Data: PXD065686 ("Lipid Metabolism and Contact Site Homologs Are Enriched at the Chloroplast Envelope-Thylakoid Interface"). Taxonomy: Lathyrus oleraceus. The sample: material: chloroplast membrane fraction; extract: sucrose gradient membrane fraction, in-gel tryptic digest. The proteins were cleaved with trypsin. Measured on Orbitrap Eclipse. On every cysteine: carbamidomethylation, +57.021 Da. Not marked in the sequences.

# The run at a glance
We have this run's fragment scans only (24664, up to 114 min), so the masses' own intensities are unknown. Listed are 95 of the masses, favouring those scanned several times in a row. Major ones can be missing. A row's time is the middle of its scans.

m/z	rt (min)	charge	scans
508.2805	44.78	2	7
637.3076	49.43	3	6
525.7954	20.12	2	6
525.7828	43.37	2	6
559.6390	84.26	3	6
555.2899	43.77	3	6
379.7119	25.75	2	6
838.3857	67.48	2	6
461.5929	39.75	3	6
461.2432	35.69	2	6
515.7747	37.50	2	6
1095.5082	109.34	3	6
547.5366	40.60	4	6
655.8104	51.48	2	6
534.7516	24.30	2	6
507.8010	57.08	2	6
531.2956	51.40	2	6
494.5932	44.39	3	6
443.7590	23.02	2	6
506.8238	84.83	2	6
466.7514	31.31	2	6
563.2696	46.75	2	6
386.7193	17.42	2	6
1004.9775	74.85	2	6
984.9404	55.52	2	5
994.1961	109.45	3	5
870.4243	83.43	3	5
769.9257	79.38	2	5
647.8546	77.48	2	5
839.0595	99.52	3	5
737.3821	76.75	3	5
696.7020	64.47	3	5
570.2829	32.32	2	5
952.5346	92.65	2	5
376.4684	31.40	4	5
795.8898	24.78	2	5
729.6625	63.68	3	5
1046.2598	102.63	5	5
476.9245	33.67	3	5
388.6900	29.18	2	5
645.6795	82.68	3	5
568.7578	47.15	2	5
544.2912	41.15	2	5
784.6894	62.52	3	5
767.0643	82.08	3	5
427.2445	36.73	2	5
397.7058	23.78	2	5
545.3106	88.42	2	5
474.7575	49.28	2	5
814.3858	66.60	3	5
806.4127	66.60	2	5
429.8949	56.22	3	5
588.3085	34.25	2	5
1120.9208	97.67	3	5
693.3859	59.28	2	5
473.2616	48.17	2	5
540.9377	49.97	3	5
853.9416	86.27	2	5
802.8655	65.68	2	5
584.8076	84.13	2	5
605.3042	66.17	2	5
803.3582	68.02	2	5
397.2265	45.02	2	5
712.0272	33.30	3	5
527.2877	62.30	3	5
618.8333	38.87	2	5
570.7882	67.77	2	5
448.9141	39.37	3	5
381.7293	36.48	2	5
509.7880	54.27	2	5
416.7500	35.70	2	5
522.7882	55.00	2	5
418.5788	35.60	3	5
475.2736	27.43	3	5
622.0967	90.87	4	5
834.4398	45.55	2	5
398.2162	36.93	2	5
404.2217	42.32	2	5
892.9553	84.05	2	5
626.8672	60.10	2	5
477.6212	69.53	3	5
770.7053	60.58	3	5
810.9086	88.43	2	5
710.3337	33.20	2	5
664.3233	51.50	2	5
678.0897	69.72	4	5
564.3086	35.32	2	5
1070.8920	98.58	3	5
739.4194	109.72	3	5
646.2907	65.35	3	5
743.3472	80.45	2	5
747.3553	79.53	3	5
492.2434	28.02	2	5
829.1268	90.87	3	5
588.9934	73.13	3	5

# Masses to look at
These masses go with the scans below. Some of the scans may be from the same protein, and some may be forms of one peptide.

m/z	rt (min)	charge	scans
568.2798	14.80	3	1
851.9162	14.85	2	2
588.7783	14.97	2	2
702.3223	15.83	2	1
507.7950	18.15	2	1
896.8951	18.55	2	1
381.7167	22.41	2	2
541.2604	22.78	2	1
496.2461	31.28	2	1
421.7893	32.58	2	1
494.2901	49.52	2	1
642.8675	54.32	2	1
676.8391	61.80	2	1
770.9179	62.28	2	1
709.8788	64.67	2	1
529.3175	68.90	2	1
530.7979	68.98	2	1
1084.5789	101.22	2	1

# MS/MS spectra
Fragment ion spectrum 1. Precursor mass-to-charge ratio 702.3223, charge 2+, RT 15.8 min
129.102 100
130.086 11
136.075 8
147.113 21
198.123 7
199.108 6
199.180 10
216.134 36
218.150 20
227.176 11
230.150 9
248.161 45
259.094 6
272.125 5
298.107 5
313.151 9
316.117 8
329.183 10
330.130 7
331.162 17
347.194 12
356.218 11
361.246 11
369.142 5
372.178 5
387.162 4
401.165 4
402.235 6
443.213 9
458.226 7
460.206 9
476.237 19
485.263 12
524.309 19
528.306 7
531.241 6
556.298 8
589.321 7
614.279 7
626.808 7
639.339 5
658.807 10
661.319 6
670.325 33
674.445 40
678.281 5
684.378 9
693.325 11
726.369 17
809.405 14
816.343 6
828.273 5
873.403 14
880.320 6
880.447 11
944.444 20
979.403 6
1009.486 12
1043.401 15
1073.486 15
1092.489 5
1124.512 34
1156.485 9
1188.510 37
Best hit: SKDEAM[Oxidation]SDYITK 99%
From: ACB domain-containing protein (KIW84_024132, A0A9D4YET4)
Peaks accounted for: y1-H2O at 129.102, y1-NH3 at 130.086, imm Y at 136.075, y1 at 147.113, b2-H2O at 198.123, b2-NH3 at 199.108, b2 at 216.134, y2-H2O at 230.150, y2 at 248.161, DEA-H2O internal at 298.107, b3-H2O at 313.151, DEA internal at 316.117, b3 at 331.162, y3 at 361.246, b4 at 460.206, y4 at 524.309, b5 at 531.241, b6-CH4SO at 614.279, y11-CH4SO(2+) at 626.808, y5 at 639.339, y11(2+) at 658.807, p-CH4SO(2+) at 670.325, b6 at 678.281, p-H2O(2+) at 693.325, y6 at 726.369, y7-CH4SO at 809.405, b8-CH4SO at 816.343, y7 at 873.403, y8-CH4SO at 880.447, y8 at 944.444, b9-CH4SO at 979.403, y9-CH4SO at 1009.486, b9 at 1043.401, y9 at 1073.486, b10-CH4SO at 1092.489, y10-CH4SO at 1124.512, b10 at 1156.485, y10 at 1188.510

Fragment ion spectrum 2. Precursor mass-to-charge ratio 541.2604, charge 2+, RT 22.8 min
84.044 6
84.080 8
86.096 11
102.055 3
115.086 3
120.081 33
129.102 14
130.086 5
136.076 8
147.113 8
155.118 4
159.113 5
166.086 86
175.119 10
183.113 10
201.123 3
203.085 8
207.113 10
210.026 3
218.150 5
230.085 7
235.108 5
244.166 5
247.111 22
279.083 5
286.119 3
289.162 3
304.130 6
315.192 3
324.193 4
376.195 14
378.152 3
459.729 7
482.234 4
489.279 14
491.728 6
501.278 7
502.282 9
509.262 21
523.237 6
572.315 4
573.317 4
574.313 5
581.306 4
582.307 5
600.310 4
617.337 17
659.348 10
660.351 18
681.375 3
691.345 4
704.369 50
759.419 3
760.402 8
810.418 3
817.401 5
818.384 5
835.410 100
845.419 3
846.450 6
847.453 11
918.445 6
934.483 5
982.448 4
Best hit: VM[Oxidation]MSQLSNR 99%
From: Uncharacterized protein (KIW84_030279, A0A9D5AZ73)
Peaks accounted for: imm Q-NH3 at 84.044, imm L/I at 86.096, y1 at 175.119, b2-CH4SO at 183.113, b2 at 247.111, y2 at 289.162, y3 at 376.195, b3 at 378.152, y8-CH4SO(2+) at 459.729, y4 at 489.279, y8(2+) at 491.728, p-CH4SO(2+) at 509.262, y5-NH3 at 600.310, y5 at 617.337, y6 at 704.369, y7-H2O at 817.401, y7-NH3 at 818.384, y7 at 835.410, y8-CH4SO at 918.445, y8 at 982.448

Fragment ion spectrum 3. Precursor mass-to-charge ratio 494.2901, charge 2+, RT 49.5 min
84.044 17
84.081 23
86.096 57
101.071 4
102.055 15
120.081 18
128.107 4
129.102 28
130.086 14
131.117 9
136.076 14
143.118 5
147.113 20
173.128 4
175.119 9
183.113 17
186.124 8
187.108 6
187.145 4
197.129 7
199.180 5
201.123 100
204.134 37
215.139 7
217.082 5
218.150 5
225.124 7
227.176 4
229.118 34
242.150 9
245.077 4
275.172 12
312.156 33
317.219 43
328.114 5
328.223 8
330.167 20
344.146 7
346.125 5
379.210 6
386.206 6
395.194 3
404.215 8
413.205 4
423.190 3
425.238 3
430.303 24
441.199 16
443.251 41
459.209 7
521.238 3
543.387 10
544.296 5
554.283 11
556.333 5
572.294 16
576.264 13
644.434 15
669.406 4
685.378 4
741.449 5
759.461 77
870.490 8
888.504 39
Best hit: VEDTLLIGK 99%
From: AIG1-type G domain-containing protein (KIW84_041240, A0A9D4X7P5)
Peaks accounted for: imm E-H2O at 84.044, imm K-NH3 at 84.081, imm L/I at 86.096, imm E at 102.055, y1-H2O at 129.102, y1-NH3 at 130.086, y1 at 147.113, y2-H2O at 186.124, y2-NH3 at 187.108, TL-CO internal at 187.145, TL-H2O internal at 197.129, LL-CO internal at 199.180, a2 at 201.123, y2 at 204.134, TL internal at 215.139, DT internal at 217.082, LL internal at 227.176, b2 at 229.118, ED internal at 245.077, DTL-H2O internal at 312.156, y3 at 317.219, EDT-H2O internal at 328.114, TLL internal at 328.223, DTL internal at 330.167, b3 at 344.146, EDT internal at 346.125, y4 at 430.303, DTLL internal at 443.251, EDTL internal at 459.209, y5 at 543.387, y6 at 644.434, y7-H2O at 741.449, y7 at 759.461, y8-H2O at 870.490, y8 at 888.504

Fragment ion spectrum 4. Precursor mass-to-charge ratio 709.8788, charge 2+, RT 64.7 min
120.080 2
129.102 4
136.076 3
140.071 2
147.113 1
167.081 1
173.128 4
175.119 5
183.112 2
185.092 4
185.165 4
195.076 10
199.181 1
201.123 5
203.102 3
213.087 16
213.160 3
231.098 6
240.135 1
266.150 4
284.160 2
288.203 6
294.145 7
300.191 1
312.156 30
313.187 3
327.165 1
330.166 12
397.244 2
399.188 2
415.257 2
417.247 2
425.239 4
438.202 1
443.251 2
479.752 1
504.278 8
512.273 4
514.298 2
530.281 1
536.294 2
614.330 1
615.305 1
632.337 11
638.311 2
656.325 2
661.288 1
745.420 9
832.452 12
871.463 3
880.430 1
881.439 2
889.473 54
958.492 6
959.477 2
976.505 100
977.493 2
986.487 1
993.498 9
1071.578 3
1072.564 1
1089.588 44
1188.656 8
Best hit: ETVLSGSLQSELR 99%
From: AIG1-type G domain-containing protein (KIW84_041240, A0A9D4X7P5)
Peaks accounted for: TV-CO internal at 173.128, y1 at 175.119, TV-H2O internal at 183.112, VL-CO internal at 185.165, TV internal at 201.123, a2 at 203.102, b2-H2O at 213.087, VL internal at 213.160, b2 at 231.098, y2 at 288.203, VLS internal at 300.191, b3-H2O at 312.156, b3 at 330.166, a4 at 415.257, y3 at 417.247, b4-H2O at 425.239, b4 at 443.251, y9-H2O(2+) at 479.752, y4 at 504.278, b5-H2O at 512.273, b5 at 530.281, y10-H2O(2+) at 536.294, y5-H2O at 614.330, y5-NH3 at 615.305, y5 at 632.337, b7-H2O at 656.325, y6 at 745.420, y7 at 832.452, y8-H2O at 871.463, y8 at 889.473, y9-H2O at 958.492, y9-NH3 at 959.477, y9 at 976.505, y10-H2O at 1071.578, y10-NH3 at 1072.564, y10 at 1089.588, y11 at 1188.656

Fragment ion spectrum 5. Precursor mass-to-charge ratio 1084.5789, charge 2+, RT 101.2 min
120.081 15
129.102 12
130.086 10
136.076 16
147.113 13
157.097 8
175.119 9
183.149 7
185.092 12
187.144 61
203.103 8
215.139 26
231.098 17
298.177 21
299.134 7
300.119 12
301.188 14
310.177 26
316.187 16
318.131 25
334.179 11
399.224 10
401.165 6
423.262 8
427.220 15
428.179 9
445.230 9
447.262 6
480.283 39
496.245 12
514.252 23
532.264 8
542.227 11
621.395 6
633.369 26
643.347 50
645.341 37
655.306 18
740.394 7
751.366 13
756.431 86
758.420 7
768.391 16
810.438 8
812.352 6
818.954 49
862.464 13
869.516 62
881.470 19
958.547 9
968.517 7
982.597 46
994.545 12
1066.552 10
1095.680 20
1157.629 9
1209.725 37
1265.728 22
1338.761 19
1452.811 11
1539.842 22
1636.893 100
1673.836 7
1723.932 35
Best hit: TLTESPSNENLLILYGLYK 99%
From: ACB domain-containing protein (KIW84_024132, A0A9D4YET4)
Peaks accounted for: y1-H2O at 129.102, y1-NH3 at 130.086, imm Y at 136.076, y1 at 147.113, SP-CO internal at 157.097, SP internal at 185.092, a2 at 187.144, TE-CO internal at 203.103, b2 at 215.139, TE internal at 231.098, b3-H2O at 298.177, PSN internal at 299.134, TES-H2O internal at 300.119, y2 at 310.177, b3 at 316.187, TES internal at 318.131, LYG internal at 334.179, ESPS internal at 401.165, y3 at 423.262, b4-H2O at 427.220, PSNE internal at 428.179, b4 at 445.230, ILYG internal at 447.262, y4 at 480.283, b5-H2O at 514.252, b5 at 532.264, y5 at 643.347, PSNENL internal at 655.306, y6 at 756.431, y14-NH3(2+) at 810.438, y14(2+) at 818.954, y15(2+) at 862.464, y7 at 869.516, y17-H2O(2+) at 968.517, y8 at 982.597, y9 at 1095.680, y10 at 1209.725, y11 at 1338.761, y12 at 1452.811, y13 at 1539.842, y14 at 1636.893, y15 at 1723.932

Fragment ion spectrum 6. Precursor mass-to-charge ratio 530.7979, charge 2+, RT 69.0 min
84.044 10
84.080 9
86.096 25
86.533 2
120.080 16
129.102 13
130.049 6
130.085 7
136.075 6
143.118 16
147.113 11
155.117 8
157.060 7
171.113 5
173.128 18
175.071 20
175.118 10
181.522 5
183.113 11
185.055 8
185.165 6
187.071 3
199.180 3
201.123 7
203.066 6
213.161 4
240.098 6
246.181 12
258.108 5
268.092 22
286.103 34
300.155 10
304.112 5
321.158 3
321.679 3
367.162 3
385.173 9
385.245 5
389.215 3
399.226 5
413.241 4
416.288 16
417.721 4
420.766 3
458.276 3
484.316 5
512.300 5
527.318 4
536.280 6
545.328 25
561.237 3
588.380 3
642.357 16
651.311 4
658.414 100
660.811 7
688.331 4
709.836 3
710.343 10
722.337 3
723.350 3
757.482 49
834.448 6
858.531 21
Best hit: DSTVLEGLVK 99%
From: Protein DJ-1 B (KIW84_056706, A0A9D4X3Y5)
Peaks accounted for: imm E-H2O at 84.044, imm K-NH3 at 84.080, imm L/I at 86.096, y1-H2O at 129.102, y1-NH3 at 130.085, GL-CO internal at 143.118, y1 at 147.113, GL internal at 171.113, TV-CO internal at 173.128, a2 at 175.071, TV-H2O internal at 183.113, b2-H2O at 185.055, VL-CO internal at 185.165, EG internal at 187.071, TV internal at 201.123, b2 at 203.066, VL internal at 213.161, y2 at 246.181, b3-H2O at 286.103, LEG internal at 300.155, b3 at 304.112, b4-H2O at 385.173, VLEG internal at 399.226, LEGL internal at 413.241, y4 at 416.288, y8-H2O(2+) at 420.766, y5-H2O at 527.318, y5 at 545.328, y6 at 658.414, y7 at 757.482, y8 at 858.531

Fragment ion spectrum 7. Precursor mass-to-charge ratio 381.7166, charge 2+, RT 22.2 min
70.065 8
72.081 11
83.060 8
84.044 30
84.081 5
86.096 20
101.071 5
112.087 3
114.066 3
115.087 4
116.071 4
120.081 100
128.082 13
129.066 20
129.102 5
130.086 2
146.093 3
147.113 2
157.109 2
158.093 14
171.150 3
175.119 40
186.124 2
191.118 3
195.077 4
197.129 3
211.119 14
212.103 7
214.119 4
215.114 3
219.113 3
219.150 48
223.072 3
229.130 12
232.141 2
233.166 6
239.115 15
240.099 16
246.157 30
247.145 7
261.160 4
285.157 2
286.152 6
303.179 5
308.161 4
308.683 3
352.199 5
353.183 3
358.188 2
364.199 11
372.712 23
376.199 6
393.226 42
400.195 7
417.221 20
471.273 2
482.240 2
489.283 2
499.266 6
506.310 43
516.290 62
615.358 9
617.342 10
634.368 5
Best hit: FVVNAGR 99%
From: AIG1-type G domain-containing protein (KIW84_041240, A0A9D4X7P5)
Peaks accounted for: imm V at 72.081, AG-CO internal at 101.071, imm R-NH3 at 112.087, imm F at 120.081, AG internal at 129.066, y1-H2O at 157.109, y1-NH3 at 158.093, y1 at 175.119, VN-CO internal at 186.124, VN internal at 214.119, y2-NH3 at 215.114, a2 at 219.150, y2 at 232.141, b2 at 247.145, VNA internal at 285.157, y3-NH3 at 286.152, y3 at 303.179, p-H2O(2+) at 372.712, y4-NH3 at 400.195, y4 at 417.221, y5-NH3 at 499.266, y5 at 516.290, y6 at 615.358

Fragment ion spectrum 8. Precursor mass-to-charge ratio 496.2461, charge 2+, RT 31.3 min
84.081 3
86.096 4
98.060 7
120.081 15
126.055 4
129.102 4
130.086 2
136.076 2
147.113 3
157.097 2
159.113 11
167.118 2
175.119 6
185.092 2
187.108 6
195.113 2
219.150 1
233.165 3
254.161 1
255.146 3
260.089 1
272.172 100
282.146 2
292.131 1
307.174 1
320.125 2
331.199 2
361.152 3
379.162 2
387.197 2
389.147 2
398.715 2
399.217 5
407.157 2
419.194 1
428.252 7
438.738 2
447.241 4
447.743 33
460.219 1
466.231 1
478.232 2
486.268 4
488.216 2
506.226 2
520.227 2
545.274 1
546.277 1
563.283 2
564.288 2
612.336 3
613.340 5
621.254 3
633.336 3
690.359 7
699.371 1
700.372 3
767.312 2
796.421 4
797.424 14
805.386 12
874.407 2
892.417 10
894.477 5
Best hit: unknown

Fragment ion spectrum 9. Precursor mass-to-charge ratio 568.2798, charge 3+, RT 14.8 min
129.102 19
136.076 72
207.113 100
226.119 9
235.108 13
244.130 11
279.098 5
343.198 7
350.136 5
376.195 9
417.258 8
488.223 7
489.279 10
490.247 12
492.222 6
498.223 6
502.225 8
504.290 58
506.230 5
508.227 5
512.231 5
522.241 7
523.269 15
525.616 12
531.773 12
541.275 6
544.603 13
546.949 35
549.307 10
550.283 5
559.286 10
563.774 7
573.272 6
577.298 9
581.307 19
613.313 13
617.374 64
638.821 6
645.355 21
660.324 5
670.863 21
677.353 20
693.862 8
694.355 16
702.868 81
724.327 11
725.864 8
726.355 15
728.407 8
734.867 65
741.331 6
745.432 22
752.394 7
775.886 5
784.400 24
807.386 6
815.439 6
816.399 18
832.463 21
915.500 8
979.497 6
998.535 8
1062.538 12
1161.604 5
Best hit: AYDKVM[Oxidation]M[Oxidation]SQLSNRK 99%
From: Uncharacterized protein (KIW84_030279, A0A9D5AZ73)
Peaks accounted for: y1-H2O at 129.102, imm Y at 136.076, a2 at 207.113, b2 at 235.108, DK internal at 244.130, YD internal at 279.098, DKV internal at 343.198, b3 at 350.136, y3 at 417.258, y12(3+) at 490.247, y4 at 504.290, KVM[Oxidation]M[Oxidation] internal at 522.241, y9-CH4SO(2+) at 531.773, y13(3+) at 544.603, p-CH4SO(3+) at 546.949, a5 at 549.307, b5-H2O at 559.286, y9(2+) at 563.774, b5 at 577.298, y5 at 617.374, y11-CH4SO(2+) at 645.355, y11(2+) at 677.353, y12-CH4SO(2+) at 702.868, y12-H2O(2+) at 725.864, y12-NH3(2+) at 726.355, y6-NH3 at 728.407, y12(2+) at 734.867, y6 at 745.432, y13-CH4SO(2+) at 784.400, y13-H2O(2+) at 807.386, y7-NH3 at 815.439, y13(2+) at 816.399, y7 at 832.463, y8-CH4SO at 915.500, y8 at 979.497, y9-CH4SO at 1062.538, y10-CH4SO at 1161.604

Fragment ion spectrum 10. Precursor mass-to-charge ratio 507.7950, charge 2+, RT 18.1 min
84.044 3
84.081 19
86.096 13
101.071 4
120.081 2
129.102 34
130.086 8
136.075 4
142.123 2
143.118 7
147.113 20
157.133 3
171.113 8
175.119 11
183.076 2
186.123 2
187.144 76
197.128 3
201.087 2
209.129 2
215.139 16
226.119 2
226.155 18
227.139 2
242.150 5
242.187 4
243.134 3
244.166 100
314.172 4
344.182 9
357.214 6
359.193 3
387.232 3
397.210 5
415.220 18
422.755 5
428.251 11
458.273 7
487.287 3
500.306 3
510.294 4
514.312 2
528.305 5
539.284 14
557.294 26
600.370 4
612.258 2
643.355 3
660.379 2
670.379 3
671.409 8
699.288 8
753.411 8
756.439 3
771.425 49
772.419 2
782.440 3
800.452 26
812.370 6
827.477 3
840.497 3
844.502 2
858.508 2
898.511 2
Best hit: TIEALKDPK 99%
From: Nuclease associated modular domain-containing protein (KIW84_072495, A0A9D4ZV72)
Peaks accounted for: imm E-H2O at 84.044, imm K-NH3 at 84.081, imm L/I at 86.096, y1-H2O at 129.102, y1-NH3 at 130.086, y1 at 147.113, EA-H2O internal at 183.076, a2 at 187.144, b2-H2O at 197.128, EA internal at 201.087, b2 at 215.139, y2-H2O at 226.155, y2-NH3 at 227.139, LK internal at 242.187, IE internal at 243.134, y2 at 244.166, IEA internal at 314.172, b3 at 344.182, LKD internal at 357.214, y3 at 359.193, b4-H2O at 397.210, b4 at 415.220, ALKD internal at 428.251, y4 at 487.287, a5 at 500.306, b5-H2O at 510.294, b5 at 528.305, y5 at 600.370, y6 at 671.409, b7-H2O at 753.411, b7 at 771.425, y7-H2O at 782.440, y7 at 800.452

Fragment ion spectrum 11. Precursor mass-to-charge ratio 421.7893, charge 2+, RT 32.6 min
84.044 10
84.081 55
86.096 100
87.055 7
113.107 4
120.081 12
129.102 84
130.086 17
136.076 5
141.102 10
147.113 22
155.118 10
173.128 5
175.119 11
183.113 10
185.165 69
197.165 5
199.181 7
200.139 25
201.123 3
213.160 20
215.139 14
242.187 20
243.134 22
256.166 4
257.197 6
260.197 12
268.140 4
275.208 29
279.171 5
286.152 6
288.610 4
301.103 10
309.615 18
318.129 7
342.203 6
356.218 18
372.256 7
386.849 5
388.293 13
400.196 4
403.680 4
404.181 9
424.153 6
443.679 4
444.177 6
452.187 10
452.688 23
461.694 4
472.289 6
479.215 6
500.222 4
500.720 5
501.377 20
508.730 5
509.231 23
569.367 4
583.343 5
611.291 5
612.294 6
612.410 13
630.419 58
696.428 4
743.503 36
Best hit: VLELLKK 98%
From: Ycf3-interacting protein 1 (KIW84_043333, A0A9D4XDN6)
Peaks accounted for: imm E-H2O at 84.044, imm K-NH3 at 84.081, imm L/I at 86.096, y1-H2O at 129.102, y1-NH3 at 130.086, y1 at 147.113, a2 at 185.165, b2 at 213.160, LE-CO internal at 215.139, LK internal at 242.187, LE internal at 243.134, y2-H2O at 257.197, y2 at 275.208, b3 at 342.203, LEL internal at 356.218, y6(2+) at 372.256, y3 at 388.293, y4 at 501.377, y5-H2O at 612.410, y5 at 630.419, y6 at 743.503

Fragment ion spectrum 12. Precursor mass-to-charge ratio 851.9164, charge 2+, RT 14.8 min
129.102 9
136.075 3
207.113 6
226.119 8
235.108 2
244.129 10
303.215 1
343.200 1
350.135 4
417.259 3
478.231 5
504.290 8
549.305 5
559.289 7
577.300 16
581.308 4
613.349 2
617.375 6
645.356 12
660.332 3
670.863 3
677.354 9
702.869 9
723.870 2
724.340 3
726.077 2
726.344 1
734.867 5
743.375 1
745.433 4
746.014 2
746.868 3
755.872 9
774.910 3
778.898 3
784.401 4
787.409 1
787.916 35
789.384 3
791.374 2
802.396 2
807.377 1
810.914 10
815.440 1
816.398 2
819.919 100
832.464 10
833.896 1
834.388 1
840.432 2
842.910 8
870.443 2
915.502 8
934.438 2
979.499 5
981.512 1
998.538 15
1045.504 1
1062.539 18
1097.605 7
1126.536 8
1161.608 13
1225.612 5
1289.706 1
The same neutral mass as scan 9, in a different charge state and at about the same time. The peaks in common include scan 9's y4, y5, y6, y7, y8, y11(2+), y12(2+) and y13(2+).
Best hit: AYDKVM[Oxidation]M[Oxidation]SQLSNRK 99%
From: Uncharacterized protein (KIW84_030279, A0A9D5AZ73)
Peaks accounted for: y1-H2O at 129.102, imm Y at 136.075, a2 at 207.113, b2 at 235.108, y2 at 303.215, DKV internal at 343.200, b3 at 350.135, y3 at 417.259, b4 at 478.231, y4 at 504.290, a5 at 549.305, b5-H2O at 559.289, b5 at 577.300, y5 at 617.375, y11-CH4SO(2+) at 645.356, b6-CH4SO at 660.332, y11(2+) at 677.354, y12-CH4SO(2+) at 702.869, b6 at 724.340, y12(2+) at 734.867, y6 at 745.433, y13-CH4SO(2+) at 784.401, b7-CH4SO at 807.377, y7-NH3 at 815.440, y13(2+) at 816.398, p-CH4SO(2+) at 819.919, y7 at 832.464, p-H2O(2+) at 842.910, y8-CH4SO at 915.502, y8 at 979.499, y9-CH4SO at 1062.539, y9 at 1126.536, y10-CH4SO at 1161.608, y10 at 1225.612, y11-CH4SO at 1289.706

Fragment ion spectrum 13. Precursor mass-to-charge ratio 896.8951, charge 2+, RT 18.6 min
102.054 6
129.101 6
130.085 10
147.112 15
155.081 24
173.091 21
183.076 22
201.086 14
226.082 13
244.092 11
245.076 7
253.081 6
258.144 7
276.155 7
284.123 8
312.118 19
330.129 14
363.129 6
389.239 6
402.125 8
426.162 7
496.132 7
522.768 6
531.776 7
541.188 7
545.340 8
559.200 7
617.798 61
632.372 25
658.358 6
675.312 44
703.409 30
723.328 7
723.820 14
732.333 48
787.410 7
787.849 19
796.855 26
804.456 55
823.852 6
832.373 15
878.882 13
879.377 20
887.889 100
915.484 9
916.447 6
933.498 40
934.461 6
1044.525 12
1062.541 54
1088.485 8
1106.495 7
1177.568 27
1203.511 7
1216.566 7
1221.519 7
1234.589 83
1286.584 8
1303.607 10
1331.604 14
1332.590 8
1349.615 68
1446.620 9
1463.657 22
Best hit: EAENN[Deamidated]GDEETASRLEK 99%
From: Uncharacterized protein (KIW84_030279, A0A9D5AZ73)
Peaks accounted for: a1 at 102.054, y1-H2O at 129.101, y1-NH3 at 130.085, y1 at 147.112, a2 at 173.091, b2-H2O at 183.076, b2 at 201.086, EN-H2O internal at 226.082, EN internal at 244.092, DE internal at 245.076, y2-H2O at 258.144, y2 at 276.155, b3-H2O at 312.118, b3 at 330.129, y3 at 389.239, NN[Deamidated]GD internal at 402.125, b4-H2O at 426.162, y9-H2O(2+) at 522.768, y9(2+) at 531.776, b5-H2O at 541.188, y4 at 545.340, b5 at 559.200, y11(2+) at 617.798, y5 at 632.372, y12(2+) at 675.312, y6 at 703.409, y13-H2O(2+) at 723.328, y13-NH3(2+) at 723.820, y13(2+) at 732.333, y14-H2O(2+) at 787.849, y14(2+) at 796.855, y7 at 804.456, y15(2+) at 832.373, p-H2O(2+) at 887.889, y8-H2O at 915.484, y8 at 933.498, y9-H2O at 1044.525, y9 at 1062.541, y10 at 1177.568, y11 at 1234.589, y12-H2O at 1331.604, y12-NH3 at 1332.590, y12 at 1349.615, y13-NH3 at 1446.620, y13 at 1463.657

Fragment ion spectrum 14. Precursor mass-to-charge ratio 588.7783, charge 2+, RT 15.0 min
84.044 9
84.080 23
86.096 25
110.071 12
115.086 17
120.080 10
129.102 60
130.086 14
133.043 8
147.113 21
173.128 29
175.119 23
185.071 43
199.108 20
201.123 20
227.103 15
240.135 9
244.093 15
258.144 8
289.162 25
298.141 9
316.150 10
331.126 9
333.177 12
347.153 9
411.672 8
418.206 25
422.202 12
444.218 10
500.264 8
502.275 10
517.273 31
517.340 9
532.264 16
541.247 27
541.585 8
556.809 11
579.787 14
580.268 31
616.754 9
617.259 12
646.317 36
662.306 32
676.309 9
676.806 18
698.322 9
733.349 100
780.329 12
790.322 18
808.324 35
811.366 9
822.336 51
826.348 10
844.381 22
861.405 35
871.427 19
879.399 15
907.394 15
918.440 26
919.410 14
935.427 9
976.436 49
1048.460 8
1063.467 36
Best hit: LSDQSEVENR 99%
From: Protein DJ-1 B (KIW84_056706, A0A9D4X3Y5)
Peaks accounted for: imm E-H2O at 84.044, imm L/I at 86.096, a2 at 173.128, y1 at 175.119, b2 at 201.123, DQ internal at 244.093, y2 at 289.162, b3-H2O at 298.141, b3 at 316.150, SDQ internal at 331.126, y3 at 418.206, y7-H2O(2+) at 422.202, y4 at 517.273, p-NH3(2+) at 580.268, y5 at 646.317, y6 at 733.349, y7-NH3 at 844.381, y7 at 861.405, y8 at 976.436, y9 at 1063.467

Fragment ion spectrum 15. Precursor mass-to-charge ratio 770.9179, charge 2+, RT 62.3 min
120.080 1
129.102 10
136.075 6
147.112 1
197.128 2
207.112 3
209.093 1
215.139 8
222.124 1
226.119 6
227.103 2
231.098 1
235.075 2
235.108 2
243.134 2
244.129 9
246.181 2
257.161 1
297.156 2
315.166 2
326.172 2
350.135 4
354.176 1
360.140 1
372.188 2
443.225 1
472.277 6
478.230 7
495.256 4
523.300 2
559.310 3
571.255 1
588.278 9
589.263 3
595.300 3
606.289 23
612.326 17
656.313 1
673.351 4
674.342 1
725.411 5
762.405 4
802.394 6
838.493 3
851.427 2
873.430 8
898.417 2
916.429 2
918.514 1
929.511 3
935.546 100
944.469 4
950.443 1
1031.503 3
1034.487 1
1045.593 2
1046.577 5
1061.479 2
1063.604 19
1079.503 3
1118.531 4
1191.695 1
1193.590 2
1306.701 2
Best hit: YADKQPIIPWGPR 99%
From: Uncharacterized protein (KIW84_030279, A0A9D5AZ73)
Peaks accounted for: imm Y at 136.075, a2 at 207.112, QP internal at 226.119, b2 at 235.108, DK internal at 244.129, KQ internal at 257.161, ADK internal at 315.166, b3 at 350.135, DKQ internal at 372.188, ADKQ internal at 443.225, b4 at 478.230, b5-H2O at 588.278, b5-NH3 at 589.263, y5-NH3 at 595.300, b5 at 606.289, y5 at 612.326, y6 at 725.411, p-NH3(2+) at 762.405, y7 at 838.493, y8-NH3 at 918.514, b8 at 929.511, y8 at 935.546, y9-NH3 at 1046.577, y9 at 1063.604, y10 at 1191.695
Further peaks fit a co-eluting peptide: EITEEGKEYLSSAAENSPEVK/3 at m/z 770.70, with y1 at 147.112, b2 at 243.134, y2 at 246.181, y4 at 472.277, y5 at 559.310, y6 at 673.351, y7 at 802.394, y8 at 873.430, b8 at 916.429, y9 at 944.469, y10 at 1031.503, y11 at 1118.531

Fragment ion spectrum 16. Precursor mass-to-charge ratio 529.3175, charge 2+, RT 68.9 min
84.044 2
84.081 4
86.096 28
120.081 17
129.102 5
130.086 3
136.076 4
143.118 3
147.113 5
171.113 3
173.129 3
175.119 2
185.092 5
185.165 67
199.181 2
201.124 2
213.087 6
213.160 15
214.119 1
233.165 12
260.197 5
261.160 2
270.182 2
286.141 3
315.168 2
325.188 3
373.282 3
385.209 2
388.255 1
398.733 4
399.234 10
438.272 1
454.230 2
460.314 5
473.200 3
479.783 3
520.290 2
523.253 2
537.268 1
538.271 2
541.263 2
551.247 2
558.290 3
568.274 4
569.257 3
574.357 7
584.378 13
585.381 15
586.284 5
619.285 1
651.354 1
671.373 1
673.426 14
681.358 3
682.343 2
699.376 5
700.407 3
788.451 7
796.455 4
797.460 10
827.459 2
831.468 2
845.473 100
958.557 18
Best hit: VLGDVNSLLK 99%
From: AIG1-type G domain-containing protein (KIW84_041240, A0A9D4X7P5)
Peaks accounted for: imm K-NH3 at 84.081, imm L/I at 86.096, y1-H2O at 129.102, y1-NH3 at 130.086, LG-CO internal at 143.118, y1 at 147.113, LG internal at 171.113, SL-CO internal at 173.129, a2 at 185.165, SL internal at 201.124, b2 at 213.160, VN internal at 214.119, y2 at 260.197, b3 at 270.182, LGD internal at 286.141, NSL internal at 315.168, y3 at 373.282, b4 at 385.209, y4 at 460.314, y9(2+) at 479.783, y5 at 574.357, y6 at 673.426, y7 at 788.451, y8-H2O at 827.459, y8 at 845.473, y9 at 958.557

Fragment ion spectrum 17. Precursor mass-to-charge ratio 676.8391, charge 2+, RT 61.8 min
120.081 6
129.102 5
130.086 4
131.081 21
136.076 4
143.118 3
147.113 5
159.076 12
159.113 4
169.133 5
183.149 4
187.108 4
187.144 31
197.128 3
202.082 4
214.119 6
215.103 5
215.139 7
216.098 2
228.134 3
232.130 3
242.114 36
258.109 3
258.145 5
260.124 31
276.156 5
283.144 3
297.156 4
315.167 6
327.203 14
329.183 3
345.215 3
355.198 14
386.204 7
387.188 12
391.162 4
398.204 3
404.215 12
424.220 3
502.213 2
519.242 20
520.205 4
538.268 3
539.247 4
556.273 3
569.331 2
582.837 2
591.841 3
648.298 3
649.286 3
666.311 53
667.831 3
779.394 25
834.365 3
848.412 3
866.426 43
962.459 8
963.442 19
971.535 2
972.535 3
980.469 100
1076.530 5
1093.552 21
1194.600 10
Best hit: SATINSIFDQEK 99%
From: AIG1-type G domain-containing protein (KIW84_041240, A0A9D4X7P5)
Peaks accounted for: imm F at 120.081, y1-H2O at 129.102, y1-NH3 at 130.086, a2 at 131.081, y1 at 147.113, b2 at 159.076, TI-CO internal at 187.144, TI-H2O internal at 197.128, NS internal at 202.082, TI internal at 215.139, IN internal at 228.134, a3 at 232.130, b3-H2O at 242.114, QE internal at 258.109, y2-H2O at 258.145, b3 at 260.124, y2 at 276.156, INS-H2O internal at 297.156, INS internal at 315.167, TIN internal at 329.183, b4-H2O at 355.198, y3-H2O at 386.204, y3-NH3 at 387.188, FDQ internal at 391.162, y3 at 404.215, y4-NH3 at 502.213, y4 at 519.242, FDQE internal at 520.205, b6-H2O at 556.273, y5-H2O at 648.298, y5-NH3 at 649.286, y5 at 666.311, p-H2O(2+) at 667.831, y6 at 779.394, y7-H2O at 848.412, y7 at 866.426, y8-H2O at 962.459, y8-NH3 at 963.442, y8 at 980.469, y9-NH3 at 1076.530, y9 at 1093.552, y10 at 1194.600

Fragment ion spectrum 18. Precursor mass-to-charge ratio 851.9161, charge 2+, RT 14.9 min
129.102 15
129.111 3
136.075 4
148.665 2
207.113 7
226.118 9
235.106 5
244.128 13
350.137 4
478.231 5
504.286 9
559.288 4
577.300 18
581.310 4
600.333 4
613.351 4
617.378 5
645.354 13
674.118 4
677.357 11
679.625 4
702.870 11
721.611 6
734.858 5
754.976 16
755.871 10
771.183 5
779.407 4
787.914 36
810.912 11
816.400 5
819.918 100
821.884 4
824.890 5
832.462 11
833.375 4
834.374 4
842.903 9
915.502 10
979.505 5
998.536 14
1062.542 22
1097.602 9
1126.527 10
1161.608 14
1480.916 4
Same neutral mass as scan 9, in a different charge state and at about the same time. The peaks in common include scan 9's b5, y4, y5, y7, y8, y11(2+), y12(2+) and y13(2+).
Best hit: AYDKVM[Oxidation]M[Oxidation]SQLSNRK 99%
From: Uncharacterized protein (KIW84_030279, A0A9D5AZ73)
Peaks accounted for: y1-H2O at 129.102, imm Y at 136.075, a2 at 207.113, b2 at 235.106, b3 at 350.137, b4 at 478.231, y4 at 504.286, b5-H2O at 559.288, b5 at 577.300, y5 at 617.378, y11-CH4SO(2+) at 645.354, y11(2+) at 677.357, y12-CH4SO(2+) at 702.870, y12(2+) at 734.858, y13(2+) at 816.400, p-CH4SO(2+) at 819.918, y7 at 832.462, p-H2O(2+) at 842.903, y8-CH4SO at 915.502, y8 at 979.505, y9-CH4SO at 1062.542, y9 at 1126.527, y10-CH4SO at 1161.608

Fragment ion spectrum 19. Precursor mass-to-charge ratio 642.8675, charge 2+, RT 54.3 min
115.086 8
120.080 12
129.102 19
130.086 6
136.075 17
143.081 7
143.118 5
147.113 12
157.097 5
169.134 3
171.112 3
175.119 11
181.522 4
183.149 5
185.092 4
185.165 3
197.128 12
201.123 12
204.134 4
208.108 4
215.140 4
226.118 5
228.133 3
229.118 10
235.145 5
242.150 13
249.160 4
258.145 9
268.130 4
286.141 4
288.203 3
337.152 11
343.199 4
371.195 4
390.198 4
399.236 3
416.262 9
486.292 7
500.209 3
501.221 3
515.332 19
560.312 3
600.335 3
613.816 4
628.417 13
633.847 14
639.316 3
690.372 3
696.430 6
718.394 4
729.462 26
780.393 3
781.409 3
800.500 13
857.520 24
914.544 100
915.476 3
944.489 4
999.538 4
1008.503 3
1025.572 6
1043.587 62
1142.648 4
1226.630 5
Best hit: AAVEGGATIVQLR 99%
From: Thiamine-phosphate pyrophosphorylase (KIW84_015861, A0A9D5BRY6)
Peaks accounted for: a2 at 115.086, b2 at 143.081, AV-CO internal at 143.118, AV internal at 171.112, y1 at 175.119, TI-H2O internal at 197.128, VE-CO internal at 201.123, TI internal at 215.140, VQ internal at 228.133, VE internal at 229.118, b3 at 242.150, VEG-H2O internal at 268.130, VEG internal at 286.141, y2 at 288.203, a4 at 343.199, b4 at 371.195, y3-NH3 at 399.236, y3 at 416.262, y4 at 515.332, y5 at 628.417, b8-H2O at 639.316, y6 at 729.462, y7 at 800.500, y8 at 857.520, y9 at 914.544, y10-H2O at 1025.572, y10 at 1043.587, y11 at 1142.648

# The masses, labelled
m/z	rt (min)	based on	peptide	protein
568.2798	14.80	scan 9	AYDKVM[Oxidation]M[Oxidation]SQLSNRK	Uncharacterized protein (A0A9D5AZ73)
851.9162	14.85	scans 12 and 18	AYDKVM[Oxidation]M[Oxidation]SQLSNRK	Uncharacterized protein (A0A9D5AZ73)
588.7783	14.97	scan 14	LSDQSEVENR	Protein DJ-1 B (A0A9D4X3Y5)
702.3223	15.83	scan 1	SKDEAM[Oxidation]SDYITK	ACB domain-containing protein (A0A9D4YET4)
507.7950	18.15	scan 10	TIEALKDPK	Nuclease associated modular domain-containing protein (A0A9D4ZV72)
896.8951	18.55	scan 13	EAENN[Deamidated]GDEETASRLEK	Uncharacterized protein (A0A9D5AZ73)
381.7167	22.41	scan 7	FVVNAGR	AIG1-type G domain-containing protein (A0A9D4X7P5)
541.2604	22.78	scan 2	VM[Oxidation]MSQLSNR	Uncharacterized protein (A0A9D5AZ73)
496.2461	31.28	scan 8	not assigned	-
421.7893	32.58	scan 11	VLELLKK	Ycf3-interacting protein 1 (A0A9D4XDN6)
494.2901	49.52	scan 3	VEDTLLIGK	AIG1-type G domain-containing protein (A0A9D4X7P5)
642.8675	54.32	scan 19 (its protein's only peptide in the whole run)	AAVEGGATIVQLR	Thiamine-phosphate pyrophosphorylase (A0A9D5BRY6) (rests on one peptide)
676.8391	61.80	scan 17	SATINSIFDQEK	AIG1-type G domain-containing protein (A0A9D4X7P5)
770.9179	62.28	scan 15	YADKQPIIPWGPR	Uncharacterized protein (A0A9D5AZ73)
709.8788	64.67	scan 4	ETVLSGSLQSELR	AIG1-type G domain-containing protein (A0A9D4X7P5)
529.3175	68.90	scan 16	VLGDVNSLLK	AIG1-type G domain-containing protein (A0A9D4X7P5)
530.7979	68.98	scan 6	DSTVLEGLVK	Protein DJ-1 B (A0A9D4X3Y5)
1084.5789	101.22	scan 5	TLTESPSNENLLILYGLYK	ACB domain-containing protein (A0A9D4YET4)

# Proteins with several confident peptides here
- Scans 1 and 5: 2 peptides of ACB domain-containing protein (KIW84_024132, A0A9D4YET4). These scans cover residues 52-70 and 103-114 of its 126 residues.
- Scans 2, 9, 12, 13, 15 and 18: 4 peptides of Uncharacterized protein (KIW84_030279, A0A9D5AZ73). These scans cover residues 153-182 and 198-210 of its 347 residues.
- Scans 3, 4, 7, 16 and 17: 5 peptides of AIG1-type G domain-containing protein (KIW84_041240, A0A9D4X7P5). These scans cover residues 188-199, 384-393, 667-675, 679-685 and 726-738 of its 789 residues.
- Scans 6 and 14: 2 peptides of Protein DJ-1 B (KIW84_056706, A0A9D4X3Y5). These scans cover residues 128-137 and 383-392 of its 437 residues.